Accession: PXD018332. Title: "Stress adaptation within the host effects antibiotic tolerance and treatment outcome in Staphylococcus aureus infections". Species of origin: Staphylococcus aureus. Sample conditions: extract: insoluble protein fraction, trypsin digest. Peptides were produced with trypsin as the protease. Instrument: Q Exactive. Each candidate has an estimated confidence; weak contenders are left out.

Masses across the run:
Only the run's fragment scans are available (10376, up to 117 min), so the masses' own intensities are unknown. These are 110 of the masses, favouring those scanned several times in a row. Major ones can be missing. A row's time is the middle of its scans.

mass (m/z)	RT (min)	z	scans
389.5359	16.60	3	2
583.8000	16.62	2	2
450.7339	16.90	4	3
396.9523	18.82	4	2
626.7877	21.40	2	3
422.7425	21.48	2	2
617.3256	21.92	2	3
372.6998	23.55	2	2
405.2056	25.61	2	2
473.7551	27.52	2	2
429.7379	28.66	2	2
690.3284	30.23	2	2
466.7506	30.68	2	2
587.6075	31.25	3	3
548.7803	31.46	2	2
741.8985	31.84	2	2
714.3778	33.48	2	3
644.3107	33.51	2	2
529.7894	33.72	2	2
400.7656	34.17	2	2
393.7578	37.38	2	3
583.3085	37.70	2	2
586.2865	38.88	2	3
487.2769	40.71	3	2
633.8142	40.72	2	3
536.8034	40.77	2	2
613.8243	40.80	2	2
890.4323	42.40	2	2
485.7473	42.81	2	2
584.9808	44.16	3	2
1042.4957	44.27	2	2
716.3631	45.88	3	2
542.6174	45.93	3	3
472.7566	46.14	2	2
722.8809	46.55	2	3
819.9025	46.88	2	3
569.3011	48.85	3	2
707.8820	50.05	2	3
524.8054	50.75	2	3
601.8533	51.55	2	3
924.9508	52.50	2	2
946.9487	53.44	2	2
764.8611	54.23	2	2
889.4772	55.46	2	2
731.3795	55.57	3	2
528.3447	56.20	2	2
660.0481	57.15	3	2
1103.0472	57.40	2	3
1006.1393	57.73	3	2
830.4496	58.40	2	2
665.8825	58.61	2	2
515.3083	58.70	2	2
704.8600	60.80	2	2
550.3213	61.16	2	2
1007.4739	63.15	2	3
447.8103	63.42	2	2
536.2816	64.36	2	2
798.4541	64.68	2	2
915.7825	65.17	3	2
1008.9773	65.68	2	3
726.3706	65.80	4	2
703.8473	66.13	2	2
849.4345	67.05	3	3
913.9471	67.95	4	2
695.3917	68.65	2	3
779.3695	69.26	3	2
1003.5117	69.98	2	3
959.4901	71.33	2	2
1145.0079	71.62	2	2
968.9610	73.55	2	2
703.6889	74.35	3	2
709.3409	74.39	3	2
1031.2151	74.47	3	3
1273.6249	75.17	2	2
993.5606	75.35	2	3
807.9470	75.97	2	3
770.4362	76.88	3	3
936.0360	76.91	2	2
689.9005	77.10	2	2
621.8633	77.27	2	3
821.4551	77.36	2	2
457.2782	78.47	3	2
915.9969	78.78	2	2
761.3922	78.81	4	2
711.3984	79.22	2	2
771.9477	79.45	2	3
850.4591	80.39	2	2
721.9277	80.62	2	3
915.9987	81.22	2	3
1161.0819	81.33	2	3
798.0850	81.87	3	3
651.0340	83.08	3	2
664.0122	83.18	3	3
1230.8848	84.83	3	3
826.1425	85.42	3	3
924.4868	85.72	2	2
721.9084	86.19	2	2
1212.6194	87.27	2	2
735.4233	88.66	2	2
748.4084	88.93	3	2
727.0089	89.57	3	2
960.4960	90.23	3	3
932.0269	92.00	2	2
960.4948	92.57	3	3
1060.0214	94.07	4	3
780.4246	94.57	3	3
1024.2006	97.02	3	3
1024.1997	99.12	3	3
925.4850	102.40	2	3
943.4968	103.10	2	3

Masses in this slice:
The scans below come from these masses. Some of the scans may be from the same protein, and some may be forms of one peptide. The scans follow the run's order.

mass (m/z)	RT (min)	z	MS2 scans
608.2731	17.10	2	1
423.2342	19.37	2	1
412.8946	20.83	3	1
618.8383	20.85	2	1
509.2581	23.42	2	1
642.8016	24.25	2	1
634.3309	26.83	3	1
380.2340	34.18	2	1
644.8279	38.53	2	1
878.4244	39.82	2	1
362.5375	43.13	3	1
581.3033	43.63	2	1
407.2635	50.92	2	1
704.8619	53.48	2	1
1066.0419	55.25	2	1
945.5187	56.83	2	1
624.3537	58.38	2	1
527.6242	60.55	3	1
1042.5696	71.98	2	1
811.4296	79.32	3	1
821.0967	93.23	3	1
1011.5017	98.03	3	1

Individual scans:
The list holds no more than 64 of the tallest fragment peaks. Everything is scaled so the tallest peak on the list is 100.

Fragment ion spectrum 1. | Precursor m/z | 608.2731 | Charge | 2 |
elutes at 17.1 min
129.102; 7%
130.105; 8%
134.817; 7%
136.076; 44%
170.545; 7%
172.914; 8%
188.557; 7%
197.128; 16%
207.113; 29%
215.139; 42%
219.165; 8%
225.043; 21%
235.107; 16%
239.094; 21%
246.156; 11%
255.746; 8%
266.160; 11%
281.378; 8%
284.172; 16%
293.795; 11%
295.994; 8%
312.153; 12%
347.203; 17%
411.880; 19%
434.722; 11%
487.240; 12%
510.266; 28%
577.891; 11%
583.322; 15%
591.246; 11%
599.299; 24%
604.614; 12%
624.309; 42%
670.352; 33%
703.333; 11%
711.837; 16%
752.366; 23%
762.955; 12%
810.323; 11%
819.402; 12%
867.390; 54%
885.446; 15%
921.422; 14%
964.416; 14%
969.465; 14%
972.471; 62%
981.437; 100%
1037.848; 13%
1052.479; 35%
Top candidate: YANDQNYTAR (99%)
From: Uncharacterized hydrolase in edin-B 3'region (Q8GAX4) (or a close relative)
Fragment annotation: immonium Y (136.076); a(2) (207.113); b(2) (235.107); y(2) (246.156); y(3) (347.203); y(4) (510.266); y(5) (624.309); y(6) (752.366); y(7) (867.390); y(8)-NH3 (964.416); y(8) (981.437); y(9) (1052.479)

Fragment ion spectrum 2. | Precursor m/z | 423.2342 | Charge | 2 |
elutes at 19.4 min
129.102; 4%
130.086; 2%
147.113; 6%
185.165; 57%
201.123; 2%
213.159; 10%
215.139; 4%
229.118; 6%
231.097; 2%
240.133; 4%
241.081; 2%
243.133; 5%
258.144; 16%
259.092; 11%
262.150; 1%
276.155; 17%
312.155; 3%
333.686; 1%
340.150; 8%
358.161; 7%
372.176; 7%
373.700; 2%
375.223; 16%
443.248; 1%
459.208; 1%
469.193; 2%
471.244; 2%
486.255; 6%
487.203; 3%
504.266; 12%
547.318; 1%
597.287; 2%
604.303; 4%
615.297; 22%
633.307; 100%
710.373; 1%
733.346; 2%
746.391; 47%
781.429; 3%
Top candidate: VIEEVEK (99%)
From: ATP-dependent Clp protease ATP-binding subunit ClpC (clpC, Q99W78)
Fragment annotation: y(1)-H2O (129.102); y(1)-NH3 (130.086); y(1) (147.113); a(2) (185.165); EV-CO internal (201.123); b(2) (213.159); IE-CO internal (215.139); EV internal (229.118); EE-CO internal (231.097); EE-H2O internal (241.081); IE internal (243.133); y(2)-H2O (258.144); EE internal (259.092); y(2) (276.155); EEV-H2O internal (340.150); EEV internal (358.161); IEE internal (372.176); y(6)^2 (373.700); y(3) (375.223); a(4) (443.248); b(4) (471.244); y(4)-H2O (486.255); EEVE internal (487.203); y(4) (504.266); y(5)-H2O (615.297); y(5) (633.307); y(6) (746.391)

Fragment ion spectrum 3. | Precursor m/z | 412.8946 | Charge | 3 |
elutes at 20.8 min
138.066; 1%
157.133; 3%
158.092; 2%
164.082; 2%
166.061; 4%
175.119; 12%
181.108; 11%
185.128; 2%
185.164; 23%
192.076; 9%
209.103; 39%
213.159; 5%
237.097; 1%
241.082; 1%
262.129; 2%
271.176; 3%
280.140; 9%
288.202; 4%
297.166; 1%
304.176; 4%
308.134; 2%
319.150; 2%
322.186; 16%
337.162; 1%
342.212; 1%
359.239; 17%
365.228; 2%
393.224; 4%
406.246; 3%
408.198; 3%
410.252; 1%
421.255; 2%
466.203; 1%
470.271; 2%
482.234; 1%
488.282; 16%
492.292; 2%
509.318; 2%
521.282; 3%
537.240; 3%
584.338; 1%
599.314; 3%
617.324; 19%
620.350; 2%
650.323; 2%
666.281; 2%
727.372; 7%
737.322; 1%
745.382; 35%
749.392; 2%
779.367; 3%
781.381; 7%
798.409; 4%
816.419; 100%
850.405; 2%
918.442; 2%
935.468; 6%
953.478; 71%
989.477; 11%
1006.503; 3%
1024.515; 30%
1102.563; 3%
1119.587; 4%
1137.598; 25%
Top candidate: VLAHAQEEAIR (99%)
From: ATP-dependent Clp protease ATP-binding subunit ClpC (clpC, Q99W78)
Fragment annotation: LA-CO internal (157.133); y(1)-NH3 (158.092); y(1) (175.119); AH-CO internal (181.108); LA internal (185.128); a(2) (185.164); AH internal (209.103); b(2) (213.159); y(2)-NH3 (271.176); AHA internal (280.140); y(2) (288.202); LAH internal (322.186); HAQ internal (337.162); y(3)-NH3 (342.212); y(3) (359.239); LAHA internal (393.224); AHAQ internal (408.198); b(4) (421.255); HAQE internal (466.203); y(4)-H2O (470.271); y(4) (488.282); b(5) (492.292); y(5)-H2O (599.314); y(5) (617.324); b(6) (620.350); y(6)-H2O (727.372); y(6) (745.382); b(7) (749.392); y(7)-H2O (798.409); y(7) (816.419); y(8)-H2O (935.468); y(8) (953.478); y(9)-H2O (1006.503); y(9) (1024.515); y(10)-H2O (1119.587); y(10) (1137.598)

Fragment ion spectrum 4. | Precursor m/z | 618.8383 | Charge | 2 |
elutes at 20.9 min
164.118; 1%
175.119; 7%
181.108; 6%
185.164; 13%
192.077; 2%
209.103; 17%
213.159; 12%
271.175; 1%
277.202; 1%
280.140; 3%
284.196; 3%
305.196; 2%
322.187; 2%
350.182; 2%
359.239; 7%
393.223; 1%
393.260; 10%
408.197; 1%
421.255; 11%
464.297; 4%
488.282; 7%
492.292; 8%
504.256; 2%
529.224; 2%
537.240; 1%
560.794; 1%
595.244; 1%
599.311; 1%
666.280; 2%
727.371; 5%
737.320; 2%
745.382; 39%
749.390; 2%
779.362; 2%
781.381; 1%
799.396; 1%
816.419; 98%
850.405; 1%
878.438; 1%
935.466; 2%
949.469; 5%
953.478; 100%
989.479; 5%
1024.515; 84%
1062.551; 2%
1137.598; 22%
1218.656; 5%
Same neutral mass as scan 3, at another charge and at about the same time. Shared peaks include that scan's y(1), y(3), y(4), y(6), y(7), y(8), y(9) and y(10).
Top candidate: VLAHAQEEAIR (99%)
From: ATP-dependent Clp protease ATP-binding subunit ClpC (clpC, Q99W78)
Fragment annotation: y(1) (175.119); AH-CO internal (181.108); a(2) (185.164); AH internal (209.103); b(2) (213.159); y(2)-NH3 (271.175); AHA internal (280.140); b(3) (284.196); LAH internal (322.187); y(3) (359.239); LAHA internal (393.223); a(4) (393.260); AHAQ internal (408.197); b(4) (421.255); a(5) (464.297); y(4) (488.282); b(5) (492.292); y(10)-NH3^2 (560.794); y(5)-H2O (599.311); y(6)-H2O (727.371); y(6) (745.382); b(7) (749.390); y(7)-NH3 (799.396); y(7) (816.419); b(8) (878.438); y(8)-H2O (935.466); b(9) (949.469); y(8) (953.478); y(9) (1024.515); b(10) (1062.551); y(10) (1137.598)

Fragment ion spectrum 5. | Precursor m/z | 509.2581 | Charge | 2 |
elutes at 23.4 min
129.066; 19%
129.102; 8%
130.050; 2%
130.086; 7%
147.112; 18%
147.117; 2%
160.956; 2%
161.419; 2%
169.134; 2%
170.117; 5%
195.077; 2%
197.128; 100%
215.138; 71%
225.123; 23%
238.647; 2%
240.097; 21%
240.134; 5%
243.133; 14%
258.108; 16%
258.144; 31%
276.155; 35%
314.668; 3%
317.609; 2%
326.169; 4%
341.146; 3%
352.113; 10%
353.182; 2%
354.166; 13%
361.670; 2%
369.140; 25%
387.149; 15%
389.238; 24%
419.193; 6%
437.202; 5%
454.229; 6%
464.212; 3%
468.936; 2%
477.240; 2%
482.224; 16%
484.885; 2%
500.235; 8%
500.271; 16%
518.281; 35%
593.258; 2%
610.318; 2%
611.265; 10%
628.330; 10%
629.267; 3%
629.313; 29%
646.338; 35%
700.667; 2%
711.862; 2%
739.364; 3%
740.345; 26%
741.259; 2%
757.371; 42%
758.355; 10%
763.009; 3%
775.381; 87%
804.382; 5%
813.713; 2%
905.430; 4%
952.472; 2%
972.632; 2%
Top candidate: EIEQEIEK (99%)
From: ATP-dependent Clp protease ATP-binding subunit ClpC (clpC, Q99W78)
Fragment annotation: y(1)-H2O (129.102); y(1)-NH3 (130.086); y(1) (147.112); a(2) (215.138); b(2)-H2O (225.123); EQ-H2O internal (240.097); b(2) (243.133); EQ internal (258.108); y(2)-H2O (258.144); y(2) (276.155); y(5)-H2O^2 (314.668); b(3)-H2O (354.166); EQE-H2O internal (369.140); EQE internal (387.149); y(3) (389.238); b(4)-H2O (482.224); b(4) (500.235); y(4)-H2O (500.271); y(4) (518.281); b(5)-H2O (611.265); y(5)-H2O (628.330); y(5)-NH3 (629.313); y(5) (646.338); y(6)-H2O (757.371); y(6)-NH3 (758.355); y(6) (775.381)

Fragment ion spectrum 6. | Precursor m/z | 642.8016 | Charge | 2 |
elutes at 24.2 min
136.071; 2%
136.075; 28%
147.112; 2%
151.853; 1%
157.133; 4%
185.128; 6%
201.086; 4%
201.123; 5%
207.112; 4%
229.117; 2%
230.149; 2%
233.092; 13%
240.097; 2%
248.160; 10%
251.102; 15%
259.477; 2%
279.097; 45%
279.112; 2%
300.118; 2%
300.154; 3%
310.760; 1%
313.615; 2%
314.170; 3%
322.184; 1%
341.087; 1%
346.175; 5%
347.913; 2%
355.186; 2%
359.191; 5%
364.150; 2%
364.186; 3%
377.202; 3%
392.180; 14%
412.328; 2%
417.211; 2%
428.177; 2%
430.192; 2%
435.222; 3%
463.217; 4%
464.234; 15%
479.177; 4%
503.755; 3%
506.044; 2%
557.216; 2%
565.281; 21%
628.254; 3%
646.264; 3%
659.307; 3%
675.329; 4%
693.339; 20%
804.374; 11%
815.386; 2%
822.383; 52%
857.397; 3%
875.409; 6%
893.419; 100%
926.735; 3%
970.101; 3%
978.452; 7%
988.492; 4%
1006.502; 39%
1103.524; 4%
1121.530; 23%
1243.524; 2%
Top candidate: YDIAEQTSETK (99%)
From: ATP-dependent Clp protease ATP-binding subunit ClpC (clpC, Q99W78)
Fragment annotation: immonium Y (136.075); y(1) (147.112); IA-CO internal (157.133); IA internal (185.128); AE internal (201.086); DI-CO internal (201.123); DI internal (229.117); y(2)-H2O (230.149); y(2) (248.160); a(2) (251.102); b(2) (279.097); DIA internal (300.154); IAE internal (314.170); y(3)-H2O (359.191); a(3) (364.186); y(3) (377.202); b(3) (392.180); AEQT internal (430.192); a(4) (435.222); b(4) (463.217); y(4) (464.234); y(9)^2 (503.755); y(5) (565.281); y(6)-H2O (675.329); y(6) (693.339); y(7)-H2O (804.374); y(7) (822.383); y(8)-H2O (875.409); y(8) (893.419); y(9)-H2O (988.492); y(9) (1006.502); y(10)-H2O (1103.524); y(10) (1121.530)

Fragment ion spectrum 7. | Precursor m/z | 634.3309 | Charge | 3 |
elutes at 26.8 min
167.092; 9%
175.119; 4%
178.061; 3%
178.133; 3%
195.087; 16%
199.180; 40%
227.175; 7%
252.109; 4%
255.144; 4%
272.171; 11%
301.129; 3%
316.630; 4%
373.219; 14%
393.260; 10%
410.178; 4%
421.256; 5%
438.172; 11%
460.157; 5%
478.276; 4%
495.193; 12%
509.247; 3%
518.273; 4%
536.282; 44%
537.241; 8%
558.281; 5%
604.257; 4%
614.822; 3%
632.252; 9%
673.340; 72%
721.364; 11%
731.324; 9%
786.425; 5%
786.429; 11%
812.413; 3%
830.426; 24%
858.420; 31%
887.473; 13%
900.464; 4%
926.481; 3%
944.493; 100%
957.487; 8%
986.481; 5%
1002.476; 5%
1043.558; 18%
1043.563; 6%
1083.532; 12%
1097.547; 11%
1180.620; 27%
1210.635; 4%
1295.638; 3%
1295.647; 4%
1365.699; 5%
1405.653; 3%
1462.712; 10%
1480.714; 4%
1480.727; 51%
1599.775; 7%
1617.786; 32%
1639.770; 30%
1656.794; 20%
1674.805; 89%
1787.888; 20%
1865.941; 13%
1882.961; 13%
Top candidate: LIGHGQDHVGTLHYTPR (99%)
From: ATP-dependent Clp protease ATP-binding subunit ClpC (clpC, Q99W78)
Fragment annotation: GH-CO internal (167.092); y(1) (175.119); GH internal (195.087); a(2) (199.180); b(2) (227.175); GHG internal (252.109); y(2)-NH3 (255.144); y(2) (272.171); HY internal (301.129); y(3) (373.219); a(4) (393.260); b(4) (421.256); HGQD internal (438.172); b(5) (478.276); y(4)-H2O (518.273); y(4) (536.282); b(11)^2 (558.281); b(12)^2 (614.822); y(5) (673.340); b(7) (721.364); y(6) (786.425); a(8) (830.426); b(8) (858.420); y(7) (887.473); y(8)-H2O (926.481); y(8) (944.493); b(9) (957.487); y(9) (1043.563); b(11)-H2O (1097.547); y(10) (1180.620); b(12)-H2O (1210.635); y(11) (1295.647); b(13) (1365.699); y(13)-H2O (1462.712); y(13) (1480.727); y(14)-H2O (1599.775); y(14) (1617.786); y(15)-H2O (1656.794); y(15) (1674.805); y(16) (1787.888)

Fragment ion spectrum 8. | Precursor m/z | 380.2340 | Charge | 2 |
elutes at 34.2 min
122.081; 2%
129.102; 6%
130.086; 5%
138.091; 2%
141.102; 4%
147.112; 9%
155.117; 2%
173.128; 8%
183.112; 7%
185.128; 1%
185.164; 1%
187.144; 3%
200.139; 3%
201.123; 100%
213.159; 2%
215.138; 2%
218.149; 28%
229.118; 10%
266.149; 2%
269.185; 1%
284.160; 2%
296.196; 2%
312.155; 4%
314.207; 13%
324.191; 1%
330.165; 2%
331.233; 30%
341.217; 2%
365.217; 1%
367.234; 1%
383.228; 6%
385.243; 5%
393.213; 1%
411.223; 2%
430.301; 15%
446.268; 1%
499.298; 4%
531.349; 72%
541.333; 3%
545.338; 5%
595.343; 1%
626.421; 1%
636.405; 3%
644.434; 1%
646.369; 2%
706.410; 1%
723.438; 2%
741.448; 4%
Top candidate: DLTVIAK (99%)
From: ATP-dependent Clp protease ATP-binding subunit ClpC (clpC, Q99W78)
Fragment annotation: y(1)-H2O (129.102); y(1)-NH3 (130.086); y(1) (147.112); IA internal (185.128); VI-CO internal (185.164); LT-CO internal (187.144); y(2)-H2O (200.139); a(2) (201.123); VI internal (213.159); LT internal (215.138); y(2) (218.149); b(2) (229.118); b(3)-H2O (312.155); y(3)-NH3 (314.207); b(3) (330.165); y(3) (331.233); TVIA internal (385.243); b(4)-H2O (411.223); y(4) (430.301); y(5) (531.349); b(6)-H2O (595.343); y(6)-H2O (626.421); y(6) (644.434)

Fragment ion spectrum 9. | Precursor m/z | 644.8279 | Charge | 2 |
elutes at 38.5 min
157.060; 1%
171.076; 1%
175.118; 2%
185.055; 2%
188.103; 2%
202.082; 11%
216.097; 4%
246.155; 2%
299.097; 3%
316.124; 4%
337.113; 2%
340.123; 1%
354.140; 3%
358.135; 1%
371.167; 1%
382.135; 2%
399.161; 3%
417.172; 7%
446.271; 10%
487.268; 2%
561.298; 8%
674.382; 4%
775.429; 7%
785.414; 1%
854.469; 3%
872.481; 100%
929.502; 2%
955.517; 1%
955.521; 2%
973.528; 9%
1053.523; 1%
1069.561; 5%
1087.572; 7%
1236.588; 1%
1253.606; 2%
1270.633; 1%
Top candidate: SNNTPTLDSLAR (99%)
From: ATP-dependent Clp protease ATP-binding subunit ClpC (clpC, Q99W78)
Fragment annotation: y(1) (175.118); b(2)-NH3 (185.055); NT-CO internal (188.103); b(2) (202.082); NT internal (216.097); y(2) (246.155); b(3)-NH3 (299.097); b(3) (316.124); b(4)-H2O (399.161); b(4) (417.172); y(4) (446.271); y(9)^2 (487.268); y(5) (561.298); y(6) (674.382); y(7) (775.429); y(8)-H2O (854.469); y(8) (872.481); y(9)-H2O (955.521); y(9) (973.528); y(10)-H2O (1069.561); y(10) (1087.572)

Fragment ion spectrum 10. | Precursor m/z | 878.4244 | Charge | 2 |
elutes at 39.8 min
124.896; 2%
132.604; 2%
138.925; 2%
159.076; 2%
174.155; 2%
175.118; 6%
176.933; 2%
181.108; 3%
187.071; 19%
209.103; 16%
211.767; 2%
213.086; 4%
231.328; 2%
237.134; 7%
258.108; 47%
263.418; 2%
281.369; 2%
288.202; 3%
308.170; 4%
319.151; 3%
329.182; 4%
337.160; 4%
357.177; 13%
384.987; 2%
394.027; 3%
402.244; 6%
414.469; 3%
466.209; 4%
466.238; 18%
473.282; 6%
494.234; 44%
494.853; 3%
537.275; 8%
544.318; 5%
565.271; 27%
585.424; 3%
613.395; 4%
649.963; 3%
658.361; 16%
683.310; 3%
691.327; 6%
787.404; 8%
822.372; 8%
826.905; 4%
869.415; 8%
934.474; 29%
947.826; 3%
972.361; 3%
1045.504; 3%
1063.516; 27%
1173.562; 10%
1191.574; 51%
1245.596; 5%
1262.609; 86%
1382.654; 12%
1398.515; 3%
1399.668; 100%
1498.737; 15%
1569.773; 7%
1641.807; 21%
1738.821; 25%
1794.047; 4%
Top candidate: DAAVHAQEFENAANLR (99%)
From: ATP-dependent Clp protease ATP-binding subunit ClpC (clpC, Q99W78)
Fragment annotation: a(2) (159.076); y(1) (175.118); HA-CO internal (181.108); b(2) (187.071); HA internal (209.103); VH internal (237.134); b(3) (258.108); y(2) (288.202); AVH internal (308.170); a(4) (329.182); HAQ internal (337.160); b(4) (357.177); y(3) (402.244); a(5) (466.238); y(4) (473.282); b(5) (494.234); a(6) (537.275); y(5) (544.318); b(6) (565.271); y(6) (658.361); y(12)-H2O^2 (691.327); y(7) (787.404); b(8) (822.372); precursor-H2O^2 (869.415); y(8) (934.474); y(9)-H2O (1045.504); y(9) (1063.516); y(10)-H2O (1173.562); y(10) (1191.574); y(11) (1262.609); y(12) (1399.668); y(13) (1498.737); y(14) (1569.773)

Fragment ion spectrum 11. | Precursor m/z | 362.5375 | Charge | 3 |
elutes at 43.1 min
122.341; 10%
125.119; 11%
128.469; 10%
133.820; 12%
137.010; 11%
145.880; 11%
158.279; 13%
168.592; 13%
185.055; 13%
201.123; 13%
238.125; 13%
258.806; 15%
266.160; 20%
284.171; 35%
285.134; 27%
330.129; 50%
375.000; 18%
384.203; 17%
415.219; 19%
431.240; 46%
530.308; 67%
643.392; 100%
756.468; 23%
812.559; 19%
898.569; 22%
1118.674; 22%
Top candidate: VDDIIVFHK (99%)
From: ATP-dependent Clp protease ATP-binding subunit ClpC (clpC, Q99W78)
Fragment annotation: y(2)-H2O (266.160); y(2) (284.171); FH internal (285.134); b(3) (330.129); VFH internal (384.203); y(3) (431.240); y(4) (530.308); y(5) (643.392); y(6) (756.468)

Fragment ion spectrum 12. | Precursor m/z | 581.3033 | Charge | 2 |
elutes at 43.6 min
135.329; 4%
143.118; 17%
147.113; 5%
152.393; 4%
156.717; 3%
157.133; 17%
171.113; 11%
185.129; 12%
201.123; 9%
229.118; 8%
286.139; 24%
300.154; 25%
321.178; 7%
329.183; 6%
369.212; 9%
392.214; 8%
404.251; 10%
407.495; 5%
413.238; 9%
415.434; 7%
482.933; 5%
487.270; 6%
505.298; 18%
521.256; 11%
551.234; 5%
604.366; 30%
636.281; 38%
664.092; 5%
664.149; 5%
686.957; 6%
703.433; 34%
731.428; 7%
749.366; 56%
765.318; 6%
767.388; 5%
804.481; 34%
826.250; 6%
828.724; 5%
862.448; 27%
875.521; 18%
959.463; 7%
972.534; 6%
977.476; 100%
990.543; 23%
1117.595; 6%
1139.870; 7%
Top candidate: AIDLIDEASSK (99%)
From: ATP-dependent Clp protease ATP-binding subunit ClpC (clpC, Q99W78)
Fragment annotation: y(1) (147.113); a(2) (157.133); b(2) (185.129); ID-CO internal (201.123); ID internal (229.118); b(3) (300.154); y(3) (321.178); y(4) (392.214); b(4) (413.238); y(5) (521.256); y(6) (636.281); y(7) (749.366); y(8) (862.448); y(9)-H2O (959.463); y(9) (977.476)
Likely co-fragmented peptide: GLDATVVTSVAK (2+, m/z 580.83): b(2) (171.113); b(3) (286.139); y(4) (404.251); y(5) (505.298); y(6) (604.366); y(7) (703.433); y(8) (804.481); y(9) (875.521); y(10) (990.543)

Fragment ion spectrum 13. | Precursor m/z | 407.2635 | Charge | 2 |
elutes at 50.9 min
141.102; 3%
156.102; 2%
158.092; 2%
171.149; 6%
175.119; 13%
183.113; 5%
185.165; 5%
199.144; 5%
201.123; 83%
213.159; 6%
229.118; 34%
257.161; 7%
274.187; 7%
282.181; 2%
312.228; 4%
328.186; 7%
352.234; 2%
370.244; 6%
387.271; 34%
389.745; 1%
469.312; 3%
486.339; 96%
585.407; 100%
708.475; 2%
Top candidate: ILEALVR (50%)
From: Uncharacterized hydrolase in edin-B 3'region (Q8GAX4) (or a close relative), if the peptide is right
Fragment annotation: y(1)-NH3 (158.092); y(1) (175.119); y(2)-NH3 (257.161); y(2) (274.187); y(3)-NH3 (370.244); y(3) (387.271)

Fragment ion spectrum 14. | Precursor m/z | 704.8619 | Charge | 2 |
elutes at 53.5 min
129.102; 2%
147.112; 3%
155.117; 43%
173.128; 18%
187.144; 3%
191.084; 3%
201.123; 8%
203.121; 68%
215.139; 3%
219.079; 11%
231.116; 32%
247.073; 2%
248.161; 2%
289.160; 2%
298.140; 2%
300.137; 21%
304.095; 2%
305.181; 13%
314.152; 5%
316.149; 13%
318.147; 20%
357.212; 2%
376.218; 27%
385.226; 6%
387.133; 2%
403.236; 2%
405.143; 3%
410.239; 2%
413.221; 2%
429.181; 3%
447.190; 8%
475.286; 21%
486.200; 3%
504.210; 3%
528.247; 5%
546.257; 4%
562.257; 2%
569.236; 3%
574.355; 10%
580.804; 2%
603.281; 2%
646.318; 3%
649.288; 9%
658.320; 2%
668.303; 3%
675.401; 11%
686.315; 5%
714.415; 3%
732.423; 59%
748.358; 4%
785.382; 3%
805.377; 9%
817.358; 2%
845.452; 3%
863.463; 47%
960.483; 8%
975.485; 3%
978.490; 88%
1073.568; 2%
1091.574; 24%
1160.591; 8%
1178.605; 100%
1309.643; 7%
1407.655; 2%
Top candidate: VMSLDMGTVVAGTK (99%)
From: ATP-dependent Clp protease ATP-binding subunit ClpC (clpC, Q99W78)
Fragment annotation: y(1)-H2O (129.102); y(1) (147.112); SL-CO internal (173.128); MS-CO internal (191.084); SL internal (201.123); a(2) (203.121); MS internal (219.079); b(2) (231.116); DM internal (247.073); y(2) (248.161); SLD-H2O internal (298.140); b(3)-H2O (300.137); DMG internal (304.095); y(3) (305.181); SLD internal (316.149); b(3) (318.147); GTVV internal (357.212); y(4) (376.218); DMGT internal (405.143); b(4)-H2O (413.221); MSLD internal (447.190); y(5) (475.286); b(5)-H2O (528.247); b(5) (546.257); y(6) (574.355); y(12)-H2O^2 (580.804); y(13)-H2O^2 (646.318); y(7) (675.401); y(8)-H2O (714.415); y(8) (732.423); b(8)-H2O (817.358); y(9)-H2O (845.452); y(9) (863.463); y(10)-H2O (960.483); y(10) (978.490); y(11)-H2O (1073.568); y(11) (1091.574); y(12)-H2O (1160.591); y(12) (1178.605); y(13) (1309.643)

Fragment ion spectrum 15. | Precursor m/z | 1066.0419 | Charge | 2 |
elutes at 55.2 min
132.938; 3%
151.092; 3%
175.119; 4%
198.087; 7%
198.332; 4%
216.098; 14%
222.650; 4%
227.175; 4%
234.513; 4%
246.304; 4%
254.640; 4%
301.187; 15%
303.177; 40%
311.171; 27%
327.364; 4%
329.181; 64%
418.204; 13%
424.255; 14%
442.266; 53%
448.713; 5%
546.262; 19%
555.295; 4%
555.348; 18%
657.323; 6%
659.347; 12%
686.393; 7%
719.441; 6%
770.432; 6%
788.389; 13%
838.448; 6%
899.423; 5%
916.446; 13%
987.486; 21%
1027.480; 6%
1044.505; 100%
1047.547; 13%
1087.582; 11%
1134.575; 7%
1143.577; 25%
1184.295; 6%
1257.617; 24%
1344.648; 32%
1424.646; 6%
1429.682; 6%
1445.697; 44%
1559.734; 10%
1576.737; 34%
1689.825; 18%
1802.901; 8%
Top candidate: NTIIIMTSNVGAQELQDQR (99%)
From: ATP-dependent Clp protease ATP-binding subunit ClpC (clpC, Q99W78)
Fragment annotation: y(1) (175.119); b(2)-H2O (198.087); b(2) (216.098); II internal (227.175); a(3) (301.187); y(2) (303.177); b(3)-H2O (311.171); b(3) (329.181); y(3) (418.204); b(4)-H2O (424.255); b(4) (442.266); y(4) (546.262); b(5) (555.348); y(5) (659.347); b(6) (686.393); y(6) (788.389); y(7)-NH3 (899.423); y(7) (916.446); y(8) (987.486); y(9)-NH3 (1027.480); y(9) (1044.505); b(10) (1087.582); y(10) (1143.577); y(11) (1257.617); y(12) (1344.648); y(13) (1445.697); y(14) (1576.737); y(15) (1689.825); y(16) (1802.901)

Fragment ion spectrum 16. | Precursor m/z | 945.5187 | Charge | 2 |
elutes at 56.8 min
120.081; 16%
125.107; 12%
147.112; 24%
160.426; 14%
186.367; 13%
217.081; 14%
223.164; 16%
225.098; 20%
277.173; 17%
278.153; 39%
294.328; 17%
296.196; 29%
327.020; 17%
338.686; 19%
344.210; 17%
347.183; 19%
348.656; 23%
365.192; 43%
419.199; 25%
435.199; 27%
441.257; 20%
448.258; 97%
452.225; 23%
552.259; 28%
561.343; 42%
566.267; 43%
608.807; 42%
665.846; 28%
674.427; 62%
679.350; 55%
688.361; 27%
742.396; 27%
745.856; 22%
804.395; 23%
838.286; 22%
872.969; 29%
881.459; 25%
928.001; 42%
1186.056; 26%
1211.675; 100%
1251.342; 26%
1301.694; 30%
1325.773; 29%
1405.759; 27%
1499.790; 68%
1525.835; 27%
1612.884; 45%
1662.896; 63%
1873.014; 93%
Top candidate: LNHSNIGTEHLLLGLMK (99%)
From: ATP-dependent Clp protease ATP-binding subunit ClpC (clpC, Q99W78)
Fragment annotation: y(1) (147.112); HS internal (225.098); y(2) (278.153); b(3)-H2O (347.183); b(3) (365.192); b(4)-NH3 (435.199); y(4) (448.258); b(4) (452.225); b(10)^2 (552.259); y(5) (561.343); b(5) (566.267); b(11)^2 (608.807); y(6) (674.427); b(6) (679.350); y(11) (1211.675); b(14) (1499.790); y(14) (1525.835); b(15) (1612.884); y(15) (1662.896)

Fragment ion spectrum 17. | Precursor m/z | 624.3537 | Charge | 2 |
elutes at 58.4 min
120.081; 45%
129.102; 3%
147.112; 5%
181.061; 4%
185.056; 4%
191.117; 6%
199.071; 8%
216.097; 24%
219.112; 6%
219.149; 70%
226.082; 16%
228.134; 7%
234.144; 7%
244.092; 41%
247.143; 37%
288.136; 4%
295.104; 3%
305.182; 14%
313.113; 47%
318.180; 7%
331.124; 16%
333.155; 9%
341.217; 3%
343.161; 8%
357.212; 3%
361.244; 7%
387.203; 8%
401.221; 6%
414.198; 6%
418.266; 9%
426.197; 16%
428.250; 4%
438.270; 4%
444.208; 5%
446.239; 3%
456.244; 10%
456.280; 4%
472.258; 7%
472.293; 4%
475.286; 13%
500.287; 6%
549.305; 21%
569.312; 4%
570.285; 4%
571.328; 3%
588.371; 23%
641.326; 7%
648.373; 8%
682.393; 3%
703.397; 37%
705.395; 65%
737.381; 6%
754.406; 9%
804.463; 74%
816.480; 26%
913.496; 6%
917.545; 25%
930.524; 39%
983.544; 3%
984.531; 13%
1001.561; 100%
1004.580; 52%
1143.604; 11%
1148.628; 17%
Top candidate: VFANLDLNITK (99%)
From: ATP-dependent Clp protease ATP-binding subunit ClpC (clpC, Q99W78)
Fragment annotation: immonium F (120.081); y(1)-H2O (129.102); y(1) (147.112); FA-CO internal (191.117); FA internal (219.112); a(2) (219.149); NL internal (228.134); b(2) (247.143); b(3) (318.180); FAN internal (333.155); LNI internal (341.217); NLD internal (343.161); y(3) (361.244); ANLD internal (414.198); FANL internal (446.239); NLDL internal (456.244); y(4) (475.286); y(5) (588.371); y(6) (703.397); y(7) (816.480); y(8)-NH3 (913.496); y(8) (930.524); y(9)-H2O (983.544); y(9)-NH3 (984.531); y(9) (1001.561); y(10) (1148.628)
Likely co-fragmented peptide: NESIVGVMLASK (2+, m/z 624.34): y(2) (234.144); b(2) (244.092); y(3) (305.182); b(3) (331.124); y(4) (418.266); b(4) (444.208); y(5) (549.305); y(6) (648.373); y(7) (705.395); y(8) (804.463); y(9) (917.545); y(10) (1004.580)

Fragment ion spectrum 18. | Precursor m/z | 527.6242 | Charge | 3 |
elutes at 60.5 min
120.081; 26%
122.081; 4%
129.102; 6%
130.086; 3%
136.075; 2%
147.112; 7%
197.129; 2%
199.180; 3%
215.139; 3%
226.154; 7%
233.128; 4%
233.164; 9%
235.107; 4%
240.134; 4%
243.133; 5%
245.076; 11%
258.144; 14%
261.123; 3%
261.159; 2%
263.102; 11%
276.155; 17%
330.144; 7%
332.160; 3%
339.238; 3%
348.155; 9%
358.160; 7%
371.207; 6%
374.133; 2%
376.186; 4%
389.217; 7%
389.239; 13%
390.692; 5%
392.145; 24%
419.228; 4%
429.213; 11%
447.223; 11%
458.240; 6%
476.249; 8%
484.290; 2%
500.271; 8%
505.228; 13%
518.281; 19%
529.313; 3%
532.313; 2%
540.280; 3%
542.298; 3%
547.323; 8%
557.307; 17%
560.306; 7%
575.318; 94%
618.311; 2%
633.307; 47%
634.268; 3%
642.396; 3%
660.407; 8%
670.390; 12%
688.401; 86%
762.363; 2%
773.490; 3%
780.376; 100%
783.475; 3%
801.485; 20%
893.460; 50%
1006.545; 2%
Top candidate: KPYSVILFDEIEK (99%)
From: ATP-dependent Clp protease ATP-binding subunit ClpC (clpC, Q99W78)
Fragment annotation: immonium F (120.081); y(1)-H2O (129.102); y(1)-NH3 (130.086); immonium Y (136.075); y(1) (147.112); EI-CO internal (215.139); b(2) (226.154); PY-CO internal (233.128); LF-CO internal (233.164); FD-CO internal (235.107); EI internal (243.133); DE internal (245.076); y(2)-H2O (258.144); PY internal (261.123); LF internal (261.159); FD internal (263.102); y(2) (276.155); PYS-H2O internal (330.144); PYS internal (348.155); DEI internal (358.160); b(3)-H2O (371.207); FDE-H2O internal (374.133); LFD internal (376.186); b(3) (389.217); y(3) (389.239); y(6)^2 (390.692); FDE internal (392.145); PYSV internal (447.223); b(4)-H2O (458.240); b(4) (476.249); y(4)-H2O (500.271); LFDE internal (505.228); y(4) (518.281); a(5) (547.323); b(5)-H2O (557.307); PYSVI internal (560.306); b(5) (575.318); y(5) (633.307); a(6) (660.407); b(6)-H2O (670.390); b(6) (688.401); y(6)-H2O (762.363); a(7) (773.490); y(6) (780.376); b(7)-H2O (783.475); b(7) (801.485); y(7) (893.460); y(8) (1006.545)

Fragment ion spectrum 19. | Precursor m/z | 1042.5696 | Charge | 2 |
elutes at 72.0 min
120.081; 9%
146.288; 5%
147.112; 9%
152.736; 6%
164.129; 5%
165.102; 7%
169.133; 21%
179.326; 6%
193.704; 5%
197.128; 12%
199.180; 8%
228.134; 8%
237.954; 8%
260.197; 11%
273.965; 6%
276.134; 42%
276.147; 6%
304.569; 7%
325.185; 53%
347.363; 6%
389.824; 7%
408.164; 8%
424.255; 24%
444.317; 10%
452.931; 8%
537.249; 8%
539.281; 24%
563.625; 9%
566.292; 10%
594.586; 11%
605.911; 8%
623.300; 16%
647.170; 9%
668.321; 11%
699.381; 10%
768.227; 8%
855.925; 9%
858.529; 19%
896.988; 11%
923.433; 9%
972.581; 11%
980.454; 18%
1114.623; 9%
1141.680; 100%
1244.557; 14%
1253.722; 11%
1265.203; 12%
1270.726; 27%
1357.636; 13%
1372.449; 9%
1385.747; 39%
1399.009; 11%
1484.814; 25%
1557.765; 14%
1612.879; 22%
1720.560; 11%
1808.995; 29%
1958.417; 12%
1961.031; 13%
Top candidate: FQPVQVDEPSVVDTVAILK (99%)
From: ATP-dependent Clp protease ATP-binding subunit ClpC (clpC, Q99W78)
Fragment annotation: immonium F (120.081); y(1) (147.112); PV-CO internal (169.133); PV internal (197.128); VQ internal (228.134); y(2) (260.197); b(2) (276.134); QPV internal (325.185); PVQV internal (424.255); y(4) (444.317); PVQVD internal (539.281); PVQVDE internal (668.321); b(6) (699.381); y(8) (858.529); y(11) (1141.680); y(12) (1270.726); y(13) (1385.747); y(14) (1484.814); y(15) (1612.879); y(17) (1808.995)

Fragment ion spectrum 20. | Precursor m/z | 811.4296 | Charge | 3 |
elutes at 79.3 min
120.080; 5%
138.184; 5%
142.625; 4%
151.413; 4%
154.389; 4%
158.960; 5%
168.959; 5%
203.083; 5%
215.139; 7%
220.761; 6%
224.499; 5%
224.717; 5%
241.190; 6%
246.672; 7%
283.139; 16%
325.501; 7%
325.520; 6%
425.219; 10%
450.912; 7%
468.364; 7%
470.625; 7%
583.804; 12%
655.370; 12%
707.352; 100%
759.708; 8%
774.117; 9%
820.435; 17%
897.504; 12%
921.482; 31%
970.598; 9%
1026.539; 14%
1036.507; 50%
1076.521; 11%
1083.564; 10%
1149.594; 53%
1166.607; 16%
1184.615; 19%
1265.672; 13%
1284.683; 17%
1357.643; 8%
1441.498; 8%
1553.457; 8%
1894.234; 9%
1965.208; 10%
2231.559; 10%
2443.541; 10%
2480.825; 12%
Top candidate: AKQDVIELEGTVLDTLPNAMFK (99%)
From: Translation initiation factor IF-1 (infA, P65118)
Fragment annotation: immonium F (120.080); AM internal (203.083); TL internal (215.139); PNA internal (283.139); y(3) (425.219); b(11)-H2O^2 (583.804); b(6) (655.370); y(6) (707.352); y(7) (820.435); b(8) (897.504); y(8) (921.482); b(9) (1026.539); y(9) (1036.507); b(10) (1083.564); y(10) (1149.594); b(11)-H2O (1166.607); b(11) (1184.615); b(12)-H2O (1265.672)

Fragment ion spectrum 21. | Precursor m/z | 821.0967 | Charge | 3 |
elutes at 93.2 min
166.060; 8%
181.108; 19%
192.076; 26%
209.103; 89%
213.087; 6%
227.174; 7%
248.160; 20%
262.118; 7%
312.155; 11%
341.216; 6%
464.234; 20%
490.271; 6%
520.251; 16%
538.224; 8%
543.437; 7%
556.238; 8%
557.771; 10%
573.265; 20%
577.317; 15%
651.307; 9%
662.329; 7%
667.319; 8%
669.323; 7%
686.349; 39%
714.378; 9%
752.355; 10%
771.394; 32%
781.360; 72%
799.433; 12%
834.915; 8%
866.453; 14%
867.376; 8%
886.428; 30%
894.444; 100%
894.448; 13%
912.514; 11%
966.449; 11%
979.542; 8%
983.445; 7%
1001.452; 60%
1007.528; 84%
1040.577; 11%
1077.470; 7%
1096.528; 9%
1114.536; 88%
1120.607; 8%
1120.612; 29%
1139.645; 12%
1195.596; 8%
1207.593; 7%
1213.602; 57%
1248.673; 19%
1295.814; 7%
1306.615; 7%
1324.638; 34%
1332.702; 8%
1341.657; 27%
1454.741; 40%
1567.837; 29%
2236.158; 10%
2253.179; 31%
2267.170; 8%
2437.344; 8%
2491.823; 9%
Top candidate: AHPDVFNILLQVLDDGHLTDTK (99%)
From: ATP-dependent Clp protease ATP-binding subunit ClpC (clpC, Q99W78)
Fragment annotation: a(2) (181.108); b(2) (209.103); PD internal (213.087); IL internal (227.174); y(2) (248.160); FN internal (262.118); PDV internal (312.155); NIL internal (341.216); y(4) (464.234); b(5) (520.251); y(10)^2 (557.771); PDVFN internal (573.265); y(5) (577.317); y(12)-H2O^2 (662.329); b(6) (667.319); PDVFNI internal (686.349); y(6) (714.378); y(7) (771.394); b(7) (781.360); a(8) (866.453); y(8) (886.428); b(8) (894.448); y(9)-H2O (983.445); y(9) (1001.452); b(9) (1007.528); y(10)-H2O (1096.528); y(10) (1114.536); b(10) (1120.612); y(11)-H2O (1195.596); y(11) (1213.602); b(11) (1248.673); y(12)-NH3 (1324.638); y(12) (1341.657); y(13) (1454.741); y(14) (1567.837); y(20)-NH3 (2236.158); y(20) (2253.179)

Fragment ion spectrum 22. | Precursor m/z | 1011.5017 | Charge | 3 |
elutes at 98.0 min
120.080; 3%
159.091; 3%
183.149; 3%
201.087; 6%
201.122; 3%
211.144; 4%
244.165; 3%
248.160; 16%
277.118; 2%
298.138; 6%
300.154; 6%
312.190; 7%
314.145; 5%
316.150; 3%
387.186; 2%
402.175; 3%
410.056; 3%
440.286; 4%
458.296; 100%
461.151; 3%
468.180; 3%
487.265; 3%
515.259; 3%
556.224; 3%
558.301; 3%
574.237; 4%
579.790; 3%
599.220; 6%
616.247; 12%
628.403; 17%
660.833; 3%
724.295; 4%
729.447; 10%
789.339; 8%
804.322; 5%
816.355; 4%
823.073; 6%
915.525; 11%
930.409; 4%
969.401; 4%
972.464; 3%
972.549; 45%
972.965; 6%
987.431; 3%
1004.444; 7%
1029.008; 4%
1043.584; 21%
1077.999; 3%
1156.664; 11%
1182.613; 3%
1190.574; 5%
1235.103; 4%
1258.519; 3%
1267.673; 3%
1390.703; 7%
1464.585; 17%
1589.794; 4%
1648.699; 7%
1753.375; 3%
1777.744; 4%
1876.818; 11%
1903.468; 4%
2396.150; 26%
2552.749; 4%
Top candidate: NAQNGMSTSLSEEDIAEVIAGWTGIPLTK (99%)
From: ATP-dependent Clp protease ATP-binding subunit ClpC (clpC, Q99W78)
Fragment annotation: immonium W (159.091); IP-CO internal (183.149); AE internal (201.087); SL internal (201.122); IP internal (211.144); y(2) (248.160); DIA internal (300.154); PLT internal (312.190); b(3) (314.145); GWTG internal (402.175); y(4)-H2O (440.286); y(4) (458.296); SEED internal (461.151); b(5)-NH3 (468.180); b(6)-NH3 (599.220); b(6) (616.247); y(6) (628.403); y(7) (729.447); b(8) (804.322); y(8) (915.525); y(9) (972.549); b(10) (1004.444); y(10) (1043.584); y(11) (1156.664); b(14) (1464.585); b(16) (1648.699); b(17) (1777.744); b(18) (1876.818)

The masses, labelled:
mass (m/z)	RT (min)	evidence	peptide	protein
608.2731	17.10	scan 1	YANDQNYTAR	Uncharacterized hydrolase in edin-B 3'region (Q8GAX4) (or a close relative)
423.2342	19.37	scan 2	VIEEVEK	clpC
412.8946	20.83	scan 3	VLAHAQEEAIR	clpC
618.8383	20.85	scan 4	VLAHAQEEAIR	clpC
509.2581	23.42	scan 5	EIEQEIEK	clpC
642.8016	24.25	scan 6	YDIAEQTSETK	clpC
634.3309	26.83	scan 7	LIGHGQDHVGTLHYTPR	clpC
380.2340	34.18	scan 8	DLTVIAK	clpC
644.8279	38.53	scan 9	SNNTPTLDSLAR	clpC
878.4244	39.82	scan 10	DAAVHAQEFENAANLR	clpC
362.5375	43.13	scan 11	VDDIIVFHK	clpC
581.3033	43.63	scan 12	AIDLIDEASSK	clpC
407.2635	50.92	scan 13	ILEALVR (uncertain)	Uncharacterized hydrolase in edin-B 3'region (Q8GAX4) (or a close relative), if the peptide is right
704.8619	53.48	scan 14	VMSLDMGTVVAGTK	clpC
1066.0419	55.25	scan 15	NTIIIMTSNVGAQELQDQR	clpC
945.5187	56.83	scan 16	LNHSNIGTEHLLLGLMK	clpC
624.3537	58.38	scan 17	VFANLDLNITK	clpC
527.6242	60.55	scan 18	KPYSVILFDEIEK	clpC
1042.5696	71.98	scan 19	FQPVQVDEPSVVDTVAILK	clpC
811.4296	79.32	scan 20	AKQDVIELEGTVLDTLPNAMFK	infA
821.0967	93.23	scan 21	AHPDVFNILLQVLDDGHLTDTK	clpC
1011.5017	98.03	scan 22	NAQNGMSTSLSEEDIAEVIAGWTGIPLTK	clpC

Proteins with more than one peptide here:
- Scans 2, 3, 4, 5, 6, 7, 8, 9, 10, 11, 12, 14, 15, 16, 17, 18, 19, 21 and 22: 18 peptides of ATP-dependent Clp protease ATP-binding subunit ClpC (clpC, Q99W78). These scans cover residues 13-40, 60-83, 123-133, 157-175, 239-252, 334-352, 391-401, 415-422, 428-443, 462-490, 609-643, 651-669, 705-713 and 803-813 of its 818 residues.